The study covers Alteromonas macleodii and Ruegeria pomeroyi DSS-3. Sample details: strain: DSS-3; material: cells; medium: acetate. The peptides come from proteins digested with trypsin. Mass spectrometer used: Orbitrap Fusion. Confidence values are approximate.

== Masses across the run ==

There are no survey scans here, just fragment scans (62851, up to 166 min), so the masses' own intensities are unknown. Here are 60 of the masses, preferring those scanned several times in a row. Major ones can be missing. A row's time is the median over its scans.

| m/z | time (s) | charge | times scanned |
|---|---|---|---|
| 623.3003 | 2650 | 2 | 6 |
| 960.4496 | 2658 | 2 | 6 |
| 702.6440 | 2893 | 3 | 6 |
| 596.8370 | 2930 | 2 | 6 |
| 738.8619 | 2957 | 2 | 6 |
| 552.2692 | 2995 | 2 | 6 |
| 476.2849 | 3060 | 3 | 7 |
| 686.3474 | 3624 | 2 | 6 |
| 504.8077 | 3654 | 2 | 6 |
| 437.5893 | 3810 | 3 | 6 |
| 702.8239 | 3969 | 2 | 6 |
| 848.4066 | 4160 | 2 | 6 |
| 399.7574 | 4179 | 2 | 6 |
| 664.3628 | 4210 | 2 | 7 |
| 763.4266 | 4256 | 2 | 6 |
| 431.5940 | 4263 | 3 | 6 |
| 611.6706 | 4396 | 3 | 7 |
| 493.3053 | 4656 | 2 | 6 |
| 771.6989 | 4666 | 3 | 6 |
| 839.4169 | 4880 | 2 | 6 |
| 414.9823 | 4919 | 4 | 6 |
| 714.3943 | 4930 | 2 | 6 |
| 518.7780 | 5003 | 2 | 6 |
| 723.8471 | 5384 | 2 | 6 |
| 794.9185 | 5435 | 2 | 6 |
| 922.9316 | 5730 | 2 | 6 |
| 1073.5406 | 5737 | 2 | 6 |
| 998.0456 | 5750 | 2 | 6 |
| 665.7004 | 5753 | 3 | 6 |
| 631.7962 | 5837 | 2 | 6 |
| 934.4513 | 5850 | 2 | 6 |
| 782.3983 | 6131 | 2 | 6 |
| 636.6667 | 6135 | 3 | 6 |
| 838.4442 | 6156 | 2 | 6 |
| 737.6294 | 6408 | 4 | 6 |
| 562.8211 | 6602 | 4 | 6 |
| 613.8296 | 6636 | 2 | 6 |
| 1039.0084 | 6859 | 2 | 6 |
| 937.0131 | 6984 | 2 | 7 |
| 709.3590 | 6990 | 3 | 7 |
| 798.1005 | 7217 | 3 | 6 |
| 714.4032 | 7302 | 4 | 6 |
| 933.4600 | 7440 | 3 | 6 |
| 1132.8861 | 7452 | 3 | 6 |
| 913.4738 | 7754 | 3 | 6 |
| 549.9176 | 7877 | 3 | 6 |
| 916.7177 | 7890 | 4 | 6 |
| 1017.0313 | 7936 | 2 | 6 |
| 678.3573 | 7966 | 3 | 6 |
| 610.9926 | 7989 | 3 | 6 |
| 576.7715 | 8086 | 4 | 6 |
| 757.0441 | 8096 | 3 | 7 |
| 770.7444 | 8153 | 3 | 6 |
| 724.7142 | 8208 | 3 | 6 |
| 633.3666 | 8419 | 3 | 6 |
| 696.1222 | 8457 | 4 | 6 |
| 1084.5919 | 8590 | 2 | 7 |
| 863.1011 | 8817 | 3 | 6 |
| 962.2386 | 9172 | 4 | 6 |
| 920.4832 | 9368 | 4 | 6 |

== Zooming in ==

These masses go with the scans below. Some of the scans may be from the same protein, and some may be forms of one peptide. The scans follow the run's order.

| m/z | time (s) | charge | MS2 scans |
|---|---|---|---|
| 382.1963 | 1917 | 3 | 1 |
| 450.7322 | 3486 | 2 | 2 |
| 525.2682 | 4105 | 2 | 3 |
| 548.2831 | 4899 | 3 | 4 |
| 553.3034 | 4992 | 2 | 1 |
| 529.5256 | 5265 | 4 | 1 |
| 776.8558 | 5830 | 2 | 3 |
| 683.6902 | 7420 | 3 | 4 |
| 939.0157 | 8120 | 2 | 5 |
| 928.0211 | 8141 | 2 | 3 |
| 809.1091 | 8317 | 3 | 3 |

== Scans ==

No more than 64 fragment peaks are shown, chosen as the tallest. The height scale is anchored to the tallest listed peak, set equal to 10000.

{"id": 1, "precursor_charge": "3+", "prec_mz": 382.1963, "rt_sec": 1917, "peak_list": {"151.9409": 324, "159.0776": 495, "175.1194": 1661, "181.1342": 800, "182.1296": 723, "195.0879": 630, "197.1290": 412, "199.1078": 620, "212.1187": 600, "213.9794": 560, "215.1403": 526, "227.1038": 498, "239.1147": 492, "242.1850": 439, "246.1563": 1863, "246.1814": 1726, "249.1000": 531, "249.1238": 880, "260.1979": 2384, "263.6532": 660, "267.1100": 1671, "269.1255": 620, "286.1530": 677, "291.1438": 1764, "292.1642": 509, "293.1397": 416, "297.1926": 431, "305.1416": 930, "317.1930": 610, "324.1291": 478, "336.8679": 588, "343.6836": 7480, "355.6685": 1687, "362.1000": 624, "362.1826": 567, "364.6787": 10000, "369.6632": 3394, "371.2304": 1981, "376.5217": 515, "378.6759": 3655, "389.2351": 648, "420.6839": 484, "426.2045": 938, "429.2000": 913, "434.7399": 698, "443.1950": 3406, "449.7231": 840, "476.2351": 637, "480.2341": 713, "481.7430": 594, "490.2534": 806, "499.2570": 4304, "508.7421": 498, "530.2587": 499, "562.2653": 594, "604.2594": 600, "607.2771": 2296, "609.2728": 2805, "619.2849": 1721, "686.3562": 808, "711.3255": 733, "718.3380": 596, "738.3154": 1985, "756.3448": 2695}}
Peak annotations:
- 242.1850: y2-H2O
- 249.1238: a2
- 260.1979: y2
- 263.6532: y4++
- 292.1642: y5++
- 324.1291: EGH internal
- 371.2304: y3-H2O
- 376.5217: precursor-NH3+++
- 378.6759: b6++
- 389.2351: y3
- 434.7399: y7++
- 443.1950: b7++
- 480.2341: REGH internal
- 490.2534: y8-H2O++
- 499.2570: y8++
- 562.2653: b4
- 619.2849: b5
- 756.3448: b6
Best match: FEREGHEIK
Match confidence: confident, 99%
Lower-ranked matches: -

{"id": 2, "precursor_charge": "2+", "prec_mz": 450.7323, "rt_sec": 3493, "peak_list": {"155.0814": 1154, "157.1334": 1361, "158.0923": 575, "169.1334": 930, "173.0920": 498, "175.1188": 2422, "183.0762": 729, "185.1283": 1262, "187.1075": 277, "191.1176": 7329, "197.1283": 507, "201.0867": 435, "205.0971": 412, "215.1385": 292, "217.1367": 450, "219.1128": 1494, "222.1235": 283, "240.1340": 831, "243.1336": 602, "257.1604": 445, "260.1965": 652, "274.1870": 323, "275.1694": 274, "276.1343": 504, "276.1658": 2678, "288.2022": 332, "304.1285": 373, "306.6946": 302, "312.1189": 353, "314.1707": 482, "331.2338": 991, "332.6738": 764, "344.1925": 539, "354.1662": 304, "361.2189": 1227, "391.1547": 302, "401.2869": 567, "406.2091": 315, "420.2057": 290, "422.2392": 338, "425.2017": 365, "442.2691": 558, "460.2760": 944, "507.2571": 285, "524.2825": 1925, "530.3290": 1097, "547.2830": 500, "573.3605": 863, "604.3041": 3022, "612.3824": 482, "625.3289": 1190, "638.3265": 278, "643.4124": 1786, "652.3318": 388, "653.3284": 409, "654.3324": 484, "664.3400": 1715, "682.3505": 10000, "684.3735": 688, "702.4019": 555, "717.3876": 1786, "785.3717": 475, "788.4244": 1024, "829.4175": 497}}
Peak annotations:
- 158.0923: y1-NH3
- 175.1188: y1
- 187.1075: SV internal
- 191.1176: a2
- 205.0971: FG internal
- 219.1128: b2
- 257.1604: y2-NH3
- 274.1870: y2
- 276.1343: b3
- 332.6738: y6-H2O++
- 344.1925: y3-NH3
- 361.2189: y3
- 406.2091: y7-H2O++
- 507.2571: y4-NH3
- 524.2825: y4
- 625.3289: y5
- 664.3400: y6-H2O
- 682.3505: y6
- 829.4175: y7
Best match: AFGTYSVR
Match confidence: confident, 99%
Lower-ranked matches: -
Probably mixed in: IAIGGVDTR/2 at m/z 451.26, with b2 185.1283, y2 276.1658, y5 547.2830, y6 604.3041, y7 717.3876, y8 788.4244

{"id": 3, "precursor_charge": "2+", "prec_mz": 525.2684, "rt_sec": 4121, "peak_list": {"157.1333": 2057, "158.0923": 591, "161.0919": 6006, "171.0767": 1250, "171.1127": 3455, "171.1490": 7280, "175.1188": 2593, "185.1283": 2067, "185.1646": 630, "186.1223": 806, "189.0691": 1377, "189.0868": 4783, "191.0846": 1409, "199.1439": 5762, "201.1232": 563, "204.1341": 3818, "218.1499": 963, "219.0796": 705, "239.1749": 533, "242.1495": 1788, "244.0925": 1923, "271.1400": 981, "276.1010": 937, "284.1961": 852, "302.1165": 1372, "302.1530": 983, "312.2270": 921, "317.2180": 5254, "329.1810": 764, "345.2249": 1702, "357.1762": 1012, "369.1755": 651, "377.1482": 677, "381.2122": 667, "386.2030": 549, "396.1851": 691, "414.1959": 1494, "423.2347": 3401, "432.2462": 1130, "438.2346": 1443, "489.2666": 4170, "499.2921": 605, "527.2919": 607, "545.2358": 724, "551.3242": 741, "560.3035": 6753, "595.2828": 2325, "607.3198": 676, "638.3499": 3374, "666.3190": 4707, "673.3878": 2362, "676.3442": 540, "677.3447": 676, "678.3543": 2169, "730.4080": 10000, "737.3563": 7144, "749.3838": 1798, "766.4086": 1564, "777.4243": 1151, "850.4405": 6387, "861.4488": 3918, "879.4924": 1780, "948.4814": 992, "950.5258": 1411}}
Peak annotations:
- 161.0919: a2
- 171.0767: b2-H2O
- 186.1223: y2-H2O
- 189.0868: b2
- 204.1341: y2
- 242.1495: GLA internal
- 244.0925: AGD internal
- 276.1010: SMG internal
- 302.1165: b3-H2O
- 302.1530: MGL internal
- 317.2180: y3
- 357.1762: LAGD internal
- 377.1482: b4
- 432.2462: y4
- 489.2666: y5
- 560.3035: y6
- 673.3878: y7
- 730.4080: y8
- 861.4488: y9
- 948.4814: y10
Best match: TSMGLAGDLGK
Match confidence: confident, 99%
Lower-ranked matches: -
Probably mixed in: AAQVAFDGIR/2 at m/z 524.28, with y1 175.1188, b3 271.1400, y3 345.2249, y5 607.3198, y6 678.3543, y7 777.4243

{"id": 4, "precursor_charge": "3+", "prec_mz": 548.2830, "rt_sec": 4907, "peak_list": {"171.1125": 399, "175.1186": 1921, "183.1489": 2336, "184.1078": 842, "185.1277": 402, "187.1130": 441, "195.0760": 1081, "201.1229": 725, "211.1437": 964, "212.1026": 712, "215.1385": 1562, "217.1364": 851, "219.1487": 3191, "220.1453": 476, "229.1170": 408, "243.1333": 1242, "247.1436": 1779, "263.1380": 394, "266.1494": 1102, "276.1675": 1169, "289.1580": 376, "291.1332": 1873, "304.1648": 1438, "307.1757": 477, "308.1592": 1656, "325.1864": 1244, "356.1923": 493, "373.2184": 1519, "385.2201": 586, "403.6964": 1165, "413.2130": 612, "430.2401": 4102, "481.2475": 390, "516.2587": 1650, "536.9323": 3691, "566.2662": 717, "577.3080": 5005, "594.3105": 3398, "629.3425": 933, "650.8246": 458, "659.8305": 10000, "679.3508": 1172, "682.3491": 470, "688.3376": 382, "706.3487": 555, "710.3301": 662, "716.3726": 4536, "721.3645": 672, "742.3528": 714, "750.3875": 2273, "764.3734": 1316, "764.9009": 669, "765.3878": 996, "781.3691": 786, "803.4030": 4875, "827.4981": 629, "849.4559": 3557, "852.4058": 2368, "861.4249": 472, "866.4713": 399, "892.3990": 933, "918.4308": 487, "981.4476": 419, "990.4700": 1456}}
Peak annotations:
- 175.1186: y1
- 183.1489: PI-CO internal
- 184.1078: a2
- 187.1130: y3++
- 195.0760: b2-NH3
- 211.1437: PI internal
- 212.1026: b2
- 276.1675: y2
- 289.1580: y5++
- 307.1757: b3-H2O
- 308.1592: b3-NH3
- 325.1864: b3
- 356.1923: y3-NH3
- 373.2184: y3
- 385.2201: LRD internal
- 413.2130: y4-NH3
- 430.2401: y4
- 516.2587: MLRD internal
- 577.3080: y5
- 594.3105: y10++
- 650.8246: y11-H2O++
- 659.8305: y11++
- 688.3376: y6-H2O
- 706.3487: y6
- 716.3726: y12++
- 764.9009: y13++
- 803.4030: y7
- 918.4308: y8
Best match: NPIMLRDPEFGPTR
Match confidence: confident, 99%
Lower-ranked matches: -

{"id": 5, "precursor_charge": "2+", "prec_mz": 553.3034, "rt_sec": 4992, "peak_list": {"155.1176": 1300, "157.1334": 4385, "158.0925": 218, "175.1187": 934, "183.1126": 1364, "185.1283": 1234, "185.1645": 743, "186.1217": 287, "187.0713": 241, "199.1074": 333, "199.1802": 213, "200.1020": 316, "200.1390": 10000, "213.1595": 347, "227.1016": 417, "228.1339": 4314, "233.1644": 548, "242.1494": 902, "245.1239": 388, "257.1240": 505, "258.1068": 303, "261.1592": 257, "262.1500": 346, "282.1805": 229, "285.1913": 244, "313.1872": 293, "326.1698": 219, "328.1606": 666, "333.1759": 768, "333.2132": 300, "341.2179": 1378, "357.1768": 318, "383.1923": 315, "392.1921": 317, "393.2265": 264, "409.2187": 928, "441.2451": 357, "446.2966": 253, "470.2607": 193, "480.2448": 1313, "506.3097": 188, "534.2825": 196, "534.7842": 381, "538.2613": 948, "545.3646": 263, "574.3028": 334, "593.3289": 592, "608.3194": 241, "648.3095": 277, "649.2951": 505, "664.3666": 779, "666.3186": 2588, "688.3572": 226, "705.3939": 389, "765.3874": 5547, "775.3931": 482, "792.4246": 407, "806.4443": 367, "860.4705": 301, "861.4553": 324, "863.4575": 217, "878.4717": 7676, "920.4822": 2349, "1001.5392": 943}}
Peak annotations:
- 158.0925: y1-NH3
- 175.1187: y1
- 185.1645: IV-CO internal
- 200.1390: a2
- 213.1595: IV internal
- 228.1339: b2
- 245.1239: y2-NH3
- 258.1068: QE internal
- 262.1500: y2
- 341.2179: b3
- 357.1768: VQE internal
- 392.1921: y3-NH3
- 409.2187: y3
- 470.2607: IVQE internal
- 538.2613: y4
- 648.3095: y5-H2O
- 649.2951: y5-NH3
- 666.3186: y5
- 765.3874: y6
- 878.4717: y7
Best match: NIIVQEFSR
Match confidence: confident, 99%
Lower-ranked matches: -
Probably mixed in: AIGAQALFGEK/2 at m/z 552.81, with b2 185.1283, b3 242.1494, b4 313.1872, y3 333.1759, b5 441.2451, y4 480.2448, y5 593.3289, y6 664.3666, y7 792.4246, y8 863.4575, y9 920.4822

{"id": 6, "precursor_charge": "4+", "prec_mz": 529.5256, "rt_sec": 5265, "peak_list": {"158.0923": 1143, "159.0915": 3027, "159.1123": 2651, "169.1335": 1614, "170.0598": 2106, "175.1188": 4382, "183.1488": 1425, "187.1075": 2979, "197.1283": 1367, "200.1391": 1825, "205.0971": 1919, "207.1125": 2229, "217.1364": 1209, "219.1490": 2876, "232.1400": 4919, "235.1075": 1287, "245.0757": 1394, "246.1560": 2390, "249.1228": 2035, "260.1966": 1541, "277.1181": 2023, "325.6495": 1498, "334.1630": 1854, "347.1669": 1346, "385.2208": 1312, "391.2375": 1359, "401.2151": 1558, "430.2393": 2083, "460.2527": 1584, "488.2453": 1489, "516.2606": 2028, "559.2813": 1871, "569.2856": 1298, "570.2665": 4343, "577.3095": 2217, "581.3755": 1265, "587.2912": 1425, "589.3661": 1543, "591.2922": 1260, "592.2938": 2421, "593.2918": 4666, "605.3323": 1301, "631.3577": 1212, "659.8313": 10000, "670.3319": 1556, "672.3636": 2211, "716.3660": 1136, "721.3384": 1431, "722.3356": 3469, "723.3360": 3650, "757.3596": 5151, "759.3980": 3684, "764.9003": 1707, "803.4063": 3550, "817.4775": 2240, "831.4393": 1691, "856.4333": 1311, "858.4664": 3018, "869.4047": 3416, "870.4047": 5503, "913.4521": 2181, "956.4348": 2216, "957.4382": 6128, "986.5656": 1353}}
Compared with scan 4, this peptide measures about 472.25 Da heavier. Recurring here: that scan's y1, y4, y5, y7, y11++, y12++ and y13++.
Peak annotations:
- 158.0923: y1-NH3
- 159.0915: W immonium
- 175.1188: y1
- 207.1125: y4-NH3++
- 334.1630: b6-NH3++
- 385.2208: LRD internal
- 401.2151: GTKN internal
- 430.2393: y4
- 516.2606: MLRD internal
- 569.2856: b5-H2O
- 570.2665: b5-NH3
- 577.3095: y5
- 587.2912: b5
- 659.8313: y11++
- 716.3660: y12++
- 764.9003: y13++
- 803.4063: y7
Best match: WGTKNPIMLRDPEFGPTR
Match confidence: fairly confident, 90%
Lower-ranked matches: -

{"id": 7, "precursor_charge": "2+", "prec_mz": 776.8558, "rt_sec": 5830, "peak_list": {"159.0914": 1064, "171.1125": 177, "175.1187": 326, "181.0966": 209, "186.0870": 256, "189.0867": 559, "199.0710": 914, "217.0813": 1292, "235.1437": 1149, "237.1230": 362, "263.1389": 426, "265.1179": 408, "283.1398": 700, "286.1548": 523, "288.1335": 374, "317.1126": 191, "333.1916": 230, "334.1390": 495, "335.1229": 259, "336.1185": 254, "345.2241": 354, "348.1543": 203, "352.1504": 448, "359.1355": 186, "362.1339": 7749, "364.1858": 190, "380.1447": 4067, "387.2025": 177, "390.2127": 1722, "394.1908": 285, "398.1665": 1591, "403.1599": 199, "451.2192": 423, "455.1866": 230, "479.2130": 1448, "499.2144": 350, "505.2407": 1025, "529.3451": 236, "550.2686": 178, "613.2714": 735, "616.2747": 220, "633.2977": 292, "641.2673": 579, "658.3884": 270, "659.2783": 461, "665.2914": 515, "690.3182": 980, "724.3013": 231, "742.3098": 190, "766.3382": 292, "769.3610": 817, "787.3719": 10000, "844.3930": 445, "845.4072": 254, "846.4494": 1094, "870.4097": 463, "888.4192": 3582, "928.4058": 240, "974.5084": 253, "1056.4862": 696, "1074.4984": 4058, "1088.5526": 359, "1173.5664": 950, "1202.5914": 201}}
Peak annotations:
- 159.0914: W immonium
- 186.0870: GQ internal
- 189.0867: a2
- 199.0710: b2-H2O
- 217.0813: b2
- 235.1437: YV-CO internal
- 237.1230: TY-CO internal
- 263.1389: YV internal
- 265.1179: TY internal
- 283.1398: PGQ internal
- 286.1548: VW internal
- 288.1335: WT internal
- 333.1916: y2
- 352.1504: a3
- 359.1355: DGW internal
- 362.1339: b3-H2O
- 364.1858: TYV internal
- 380.1447: b3
- 387.2025: VWT internal
- 390.2127: y3
- 394.1908: y7++
- 398.1665: PGQD internal
- 451.2192: a4
- 455.1866: PGQDG internal
- 479.2130: b4
- 505.2407: y4
- 550.2686: TYVW internal
- 616.2747: y5-NH3
- 633.2977: y5
- 641.2673: PGQDGW internal
- 665.2914: b5
- 690.3182: y6
- 766.3382: b6
- 769.3610: y7-H2O
- 787.3719: y7
- 870.4097: y8-H2O
- 888.4192: y8
- 1056.4862: y9-H2O
- 1074.4984: y9
- 1173.5664: y10
Best match: DTYVWTPGQDGWK
Match confidence: confident, 99%
Lower-ranked matches: -

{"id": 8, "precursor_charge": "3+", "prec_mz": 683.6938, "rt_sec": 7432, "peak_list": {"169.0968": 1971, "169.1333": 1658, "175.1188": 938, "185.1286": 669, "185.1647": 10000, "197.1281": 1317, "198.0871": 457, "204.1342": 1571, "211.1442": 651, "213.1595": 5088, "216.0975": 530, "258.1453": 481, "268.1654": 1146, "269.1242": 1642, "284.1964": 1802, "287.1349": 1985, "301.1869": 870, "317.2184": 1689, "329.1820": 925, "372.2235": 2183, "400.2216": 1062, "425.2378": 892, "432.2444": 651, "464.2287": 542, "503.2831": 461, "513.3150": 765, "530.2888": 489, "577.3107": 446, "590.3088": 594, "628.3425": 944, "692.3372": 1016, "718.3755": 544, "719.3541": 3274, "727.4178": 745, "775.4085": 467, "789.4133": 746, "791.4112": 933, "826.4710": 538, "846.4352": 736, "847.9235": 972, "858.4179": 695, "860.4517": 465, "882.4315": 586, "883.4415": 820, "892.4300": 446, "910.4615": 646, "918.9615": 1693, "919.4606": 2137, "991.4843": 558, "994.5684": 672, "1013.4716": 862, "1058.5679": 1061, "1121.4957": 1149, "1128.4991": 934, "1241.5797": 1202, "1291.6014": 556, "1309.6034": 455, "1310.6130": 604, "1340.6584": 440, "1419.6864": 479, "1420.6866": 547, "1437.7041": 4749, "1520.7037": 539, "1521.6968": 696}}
Peak annotations:
- 169.1333: PV-CO internal
- 185.1286: IA internal
- 185.1647: a2
- 197.1281: PV internal
- 198.0871: NT-H2O internal
- 204.1342: y2
- 211.1442: IP internal
- 213.1595: b2
- 216.0975: NT internal
- 258.1453: SGI internal
- 268.1654: GIP internal
- 269.1242: ANT-H2O internal
- 284.1964: b3
- 287.1349: ANT internal
- 317.2184: y3
- 329.1820: ASGI internal
- 432.2444: y4
- 503.2831: y5
- 718.3755: y7
- 719.3541: y14++
- 789.4133: y8
- 847.9235: y17++
- 860.4517: y9
- 883.4415: y18++
- 918.9615: y19++
- 919.4606: y19++ isotope
- 991.4843: y10
- 1128.4991: y11
- 1241.5797: y12
- 1340.6584: y13
- 1419.6864: y14-H2O
- 1420.6866: y14-NH3
- 1437.7041: y14
Best match: VIAASGIPVLDMAANTADLGK, carrying a sodium ion in place of a proton (+21.982 Da) at an undetermined site
Match confidence: fairly confident, 90%
Lower-ranked matches: -

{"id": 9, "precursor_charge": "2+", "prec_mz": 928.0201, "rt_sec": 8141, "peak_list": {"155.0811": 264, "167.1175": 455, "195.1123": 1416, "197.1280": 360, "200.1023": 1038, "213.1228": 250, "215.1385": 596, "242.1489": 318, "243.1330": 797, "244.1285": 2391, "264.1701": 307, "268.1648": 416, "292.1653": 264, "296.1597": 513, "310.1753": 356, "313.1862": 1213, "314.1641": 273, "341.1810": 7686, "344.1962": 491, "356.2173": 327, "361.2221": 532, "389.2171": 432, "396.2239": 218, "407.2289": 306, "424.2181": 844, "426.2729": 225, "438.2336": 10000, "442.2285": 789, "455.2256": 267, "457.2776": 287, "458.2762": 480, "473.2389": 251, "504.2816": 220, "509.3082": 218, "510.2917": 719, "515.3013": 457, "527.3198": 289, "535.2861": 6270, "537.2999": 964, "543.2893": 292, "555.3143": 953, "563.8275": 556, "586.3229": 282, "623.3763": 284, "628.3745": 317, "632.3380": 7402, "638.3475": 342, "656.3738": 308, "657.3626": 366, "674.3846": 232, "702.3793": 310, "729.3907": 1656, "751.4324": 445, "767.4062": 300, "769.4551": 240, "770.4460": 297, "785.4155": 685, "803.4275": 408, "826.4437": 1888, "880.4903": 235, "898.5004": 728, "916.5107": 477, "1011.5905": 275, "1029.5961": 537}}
Peak annotations:
- 155.0811: PG internal
- 167.1175: PP-CO internal
- 195.1123: PP internal
- 200.1023: AQ internal
- 215.1385: a2
- 242.1489: QL internal
- 243.1330: b2
- 244.1285: y3
- 292.1653: PPP internal
- 296.1597: b3-H2O
- 313.1862: LAQ internal
- 341.1810: y4
- 389.2171: QLF internal
- 424.2181: b4-H2O
- 426.2729: LAQL internal
- 438.2336: y5
- 442.2285: b4
- 527.3198: a5
- 535.2861: y6
- 537.2999: b5-H2O
- 543.2893: PPPPPG internal
- 555.3143: b5
- 632.3380: y7
- 674.3846: a6
- 702.3793: b6
- 729.3907: y8
- 785.4155: b7-H2O
- 803.4275: b7
- 826.4437: y9
- 898.5004: b8-H2O
- 916.5107: b8
- 1011.5905: b9-H2O
- 1029.5961: b9
Best match: ELAQLFTILPPPPPPPGA
Match confidence: confident, 99%
Lower-ranked matches: -

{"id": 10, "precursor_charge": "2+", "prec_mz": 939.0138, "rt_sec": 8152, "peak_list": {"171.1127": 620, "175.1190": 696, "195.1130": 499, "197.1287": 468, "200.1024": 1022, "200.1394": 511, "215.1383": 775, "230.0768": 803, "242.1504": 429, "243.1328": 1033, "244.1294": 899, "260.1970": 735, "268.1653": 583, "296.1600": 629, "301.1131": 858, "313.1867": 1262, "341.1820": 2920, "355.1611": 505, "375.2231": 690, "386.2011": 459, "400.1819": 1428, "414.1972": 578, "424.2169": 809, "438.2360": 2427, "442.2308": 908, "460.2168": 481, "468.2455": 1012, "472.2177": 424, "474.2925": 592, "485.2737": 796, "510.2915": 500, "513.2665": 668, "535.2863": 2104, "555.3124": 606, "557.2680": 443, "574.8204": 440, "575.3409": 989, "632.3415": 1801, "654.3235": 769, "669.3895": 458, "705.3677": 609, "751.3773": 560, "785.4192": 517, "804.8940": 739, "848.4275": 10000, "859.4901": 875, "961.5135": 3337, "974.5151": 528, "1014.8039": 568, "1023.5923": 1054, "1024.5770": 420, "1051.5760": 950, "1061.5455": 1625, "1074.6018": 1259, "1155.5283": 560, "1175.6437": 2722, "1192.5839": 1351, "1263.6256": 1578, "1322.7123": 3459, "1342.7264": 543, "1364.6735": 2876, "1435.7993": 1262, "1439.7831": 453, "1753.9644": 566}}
Peak annotations: none made
Best match: none found

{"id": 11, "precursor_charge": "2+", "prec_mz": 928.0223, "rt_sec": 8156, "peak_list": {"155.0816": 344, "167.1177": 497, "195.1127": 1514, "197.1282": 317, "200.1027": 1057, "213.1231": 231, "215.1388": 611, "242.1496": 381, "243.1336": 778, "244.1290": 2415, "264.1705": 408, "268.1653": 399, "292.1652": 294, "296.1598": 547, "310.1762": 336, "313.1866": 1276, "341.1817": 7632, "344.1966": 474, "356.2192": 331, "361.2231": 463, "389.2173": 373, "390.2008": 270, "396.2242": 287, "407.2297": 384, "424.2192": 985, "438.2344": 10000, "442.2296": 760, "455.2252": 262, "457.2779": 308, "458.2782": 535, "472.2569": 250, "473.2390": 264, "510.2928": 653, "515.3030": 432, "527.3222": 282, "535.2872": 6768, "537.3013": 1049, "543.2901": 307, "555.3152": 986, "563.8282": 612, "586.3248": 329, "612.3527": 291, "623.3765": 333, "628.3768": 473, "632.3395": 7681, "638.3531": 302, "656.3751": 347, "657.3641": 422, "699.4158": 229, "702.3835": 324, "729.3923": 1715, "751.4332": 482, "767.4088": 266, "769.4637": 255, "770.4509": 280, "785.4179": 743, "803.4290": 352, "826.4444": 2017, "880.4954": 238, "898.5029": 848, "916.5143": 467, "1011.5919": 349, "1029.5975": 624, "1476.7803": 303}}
The same precursor as scan 9 and at about the same time. Recurring here: that scan's b9, y3, y4, y5, y6, y7, y8 and y9.
Peak annotations:
- 155.0816: PG internal
- 167.1177: PP-CO internal
- 195.1127: PP internal
- 200.1027: AQ internal
- 215.1388: a2
- 242.1496: QL internal
- 243.1336: b2
- 244.1290: y3
- 292.1652: PPP internal
- 296.1598: b3-H2O
- 313.1866: LAQ internal
- 341.1817: y4
- 389.2173: QLF internal
- 424.2192: b4-H2O
- 438.2344: y5
- 442.2296: b4
- 527.3222: a5
- 535.2872: y6
- 537.3013: b5-H2O
- 543.2901: PPPPPG internal
- 555.3152: b5
- 632.3395: y7
- 702.3835: b6
- 729.3923: y8
- 785.4179: b7-H2O
- 803.4290: b7
- 826.4444: y9
- 898.5029: b8-H2O
- 916.5143: b8
- 1011.5919: b9-H2O
- 1029.5975: b9
Best match: ELAQLFTILPPPPPPPGA
Match confidence: confident, 99%
Lower-ranked matches: -

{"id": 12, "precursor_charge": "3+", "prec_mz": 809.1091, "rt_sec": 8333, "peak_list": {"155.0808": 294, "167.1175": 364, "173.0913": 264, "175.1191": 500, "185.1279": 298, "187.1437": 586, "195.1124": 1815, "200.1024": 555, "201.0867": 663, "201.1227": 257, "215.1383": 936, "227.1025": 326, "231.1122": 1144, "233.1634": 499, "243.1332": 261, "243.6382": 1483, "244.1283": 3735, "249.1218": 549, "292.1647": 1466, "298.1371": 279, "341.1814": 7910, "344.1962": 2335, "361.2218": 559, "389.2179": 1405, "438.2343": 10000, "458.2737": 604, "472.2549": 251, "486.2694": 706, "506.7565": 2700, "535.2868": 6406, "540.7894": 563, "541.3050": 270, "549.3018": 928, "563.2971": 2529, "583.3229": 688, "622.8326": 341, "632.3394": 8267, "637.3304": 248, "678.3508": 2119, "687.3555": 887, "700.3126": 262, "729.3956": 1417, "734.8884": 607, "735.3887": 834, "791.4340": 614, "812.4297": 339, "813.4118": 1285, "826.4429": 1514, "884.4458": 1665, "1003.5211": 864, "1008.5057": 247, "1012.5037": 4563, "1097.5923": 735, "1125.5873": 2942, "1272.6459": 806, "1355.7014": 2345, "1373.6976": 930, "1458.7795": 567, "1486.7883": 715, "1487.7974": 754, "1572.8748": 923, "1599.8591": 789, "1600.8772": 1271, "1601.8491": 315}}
Against scan 11, the neutral mass is about 570.28 Da heavier. The peaks in common include that scan's y3, y4, y5, y6, y7, y8 and y9. Shifted by that mass: scan 11's b2 to 813.4118 (b7 here), b4 to 1012.5037 (b9 here), b5 to 1125.5873 (b10 here), b6 to 1272.6459 (b11 here), b7 to 1373.6976 (b12 here).
Peak annotations:
- 155.0808: PG internal
- 167.1175: PP-CO internal
- 173.0913: a2
- 185.1279: LA internal
- 187.1437: TI-CO internal
- 195.1124: PP internal
- 200.1024: AQ internal
- 201.0867: b2
- 215.1383: TI internal
- 231.1122: FT-H2O internal
- 243.1332: EL internal
- 244.1283: y3
- 249.1218: FT internal
- 292.1647: PPP internal
- 341.1814: y4
- 389.2179: QLF internal
- 438.2343: y5
- 486.2694: PPPPP internal
- 506.7565: b9++
- 535.2868: y6
- 563.2971: b10++
- 583.3229: PPPPPP internal
- 632.3394: y7
- 678.3508: b12-H2O++
- 687.3555: b12++
- 729.3956: y8
- 734.8884: b13-H2O++
- 735.3887: b13-NH3++
- 791.4340: b14-H2O++
- 813.4118: b7
- 826.4429: y9
- 884.4458: b8
- 1012.5037: b9
- 1097.5923: a10
- 1125.5873: b10
- 1272.6459: b11
- 1355.7014: b12-H2O
- 1373.6976: b12
- 1486.7883: b13
- 1487.7974: b13 isotope
- 1599.8591: b14
Best match: AEDVRELAQLFTILPPPPPPPGA
Match confidence: confident, 99%
Lower-ranked matches: -

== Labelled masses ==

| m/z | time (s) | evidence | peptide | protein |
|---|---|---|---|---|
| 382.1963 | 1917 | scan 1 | FEREGHEIK | Antifreeze protein, type I (Q5LP62) |
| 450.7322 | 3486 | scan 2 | AFGTYSVR | Antifreeze protein, type I (Q5LP62) |
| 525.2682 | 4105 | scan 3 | TSMGLAGDLGK | Antifreeze protein, type I (Q5LP62) |
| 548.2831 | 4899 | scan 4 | NPIMLRDPEFGPTR | Antifreeze protein, type I (Q5LP62) |
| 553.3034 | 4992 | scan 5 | NIIVQEFSR | Antifreeze protein, type I (Q5LP62) |
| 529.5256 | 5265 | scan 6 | WGTKNPIMLRDPEFGPTR | Antifreeze protein, type I (Q5LP62) |
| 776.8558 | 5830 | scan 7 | DTYVWTPGQDGWK | Antifreeze protein, type I (Q5LP62) |
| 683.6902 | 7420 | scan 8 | VIAASGIPVLDMAANTADLGK and a sodium ion in place of a proton (+21.982 Da), position not fixed by the fragments | Antifreeze protein, type I (Q5LP62) |
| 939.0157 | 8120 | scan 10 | not assigned | - |
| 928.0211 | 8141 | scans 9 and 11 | ELAQLFTILPPPPPPPGA | Antifreeze protein, type I (Q5LP62) |
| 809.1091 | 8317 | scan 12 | AEDVRELAQLFTILPPPPPPPGA | Antifreeze protein, type I (Q5LP62) |

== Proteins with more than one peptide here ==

- Scans 1, 2, 3, 4, 5, 6, 7, 8, 9, 11 and 12: 10 peptides of Antifreeze protein, type I (SPO2988, Q5LP62). These scans cover residues 29-37, 108-125, 128-135, 164-193, 232-242, 335-347 and 349-371 of its 371 residues.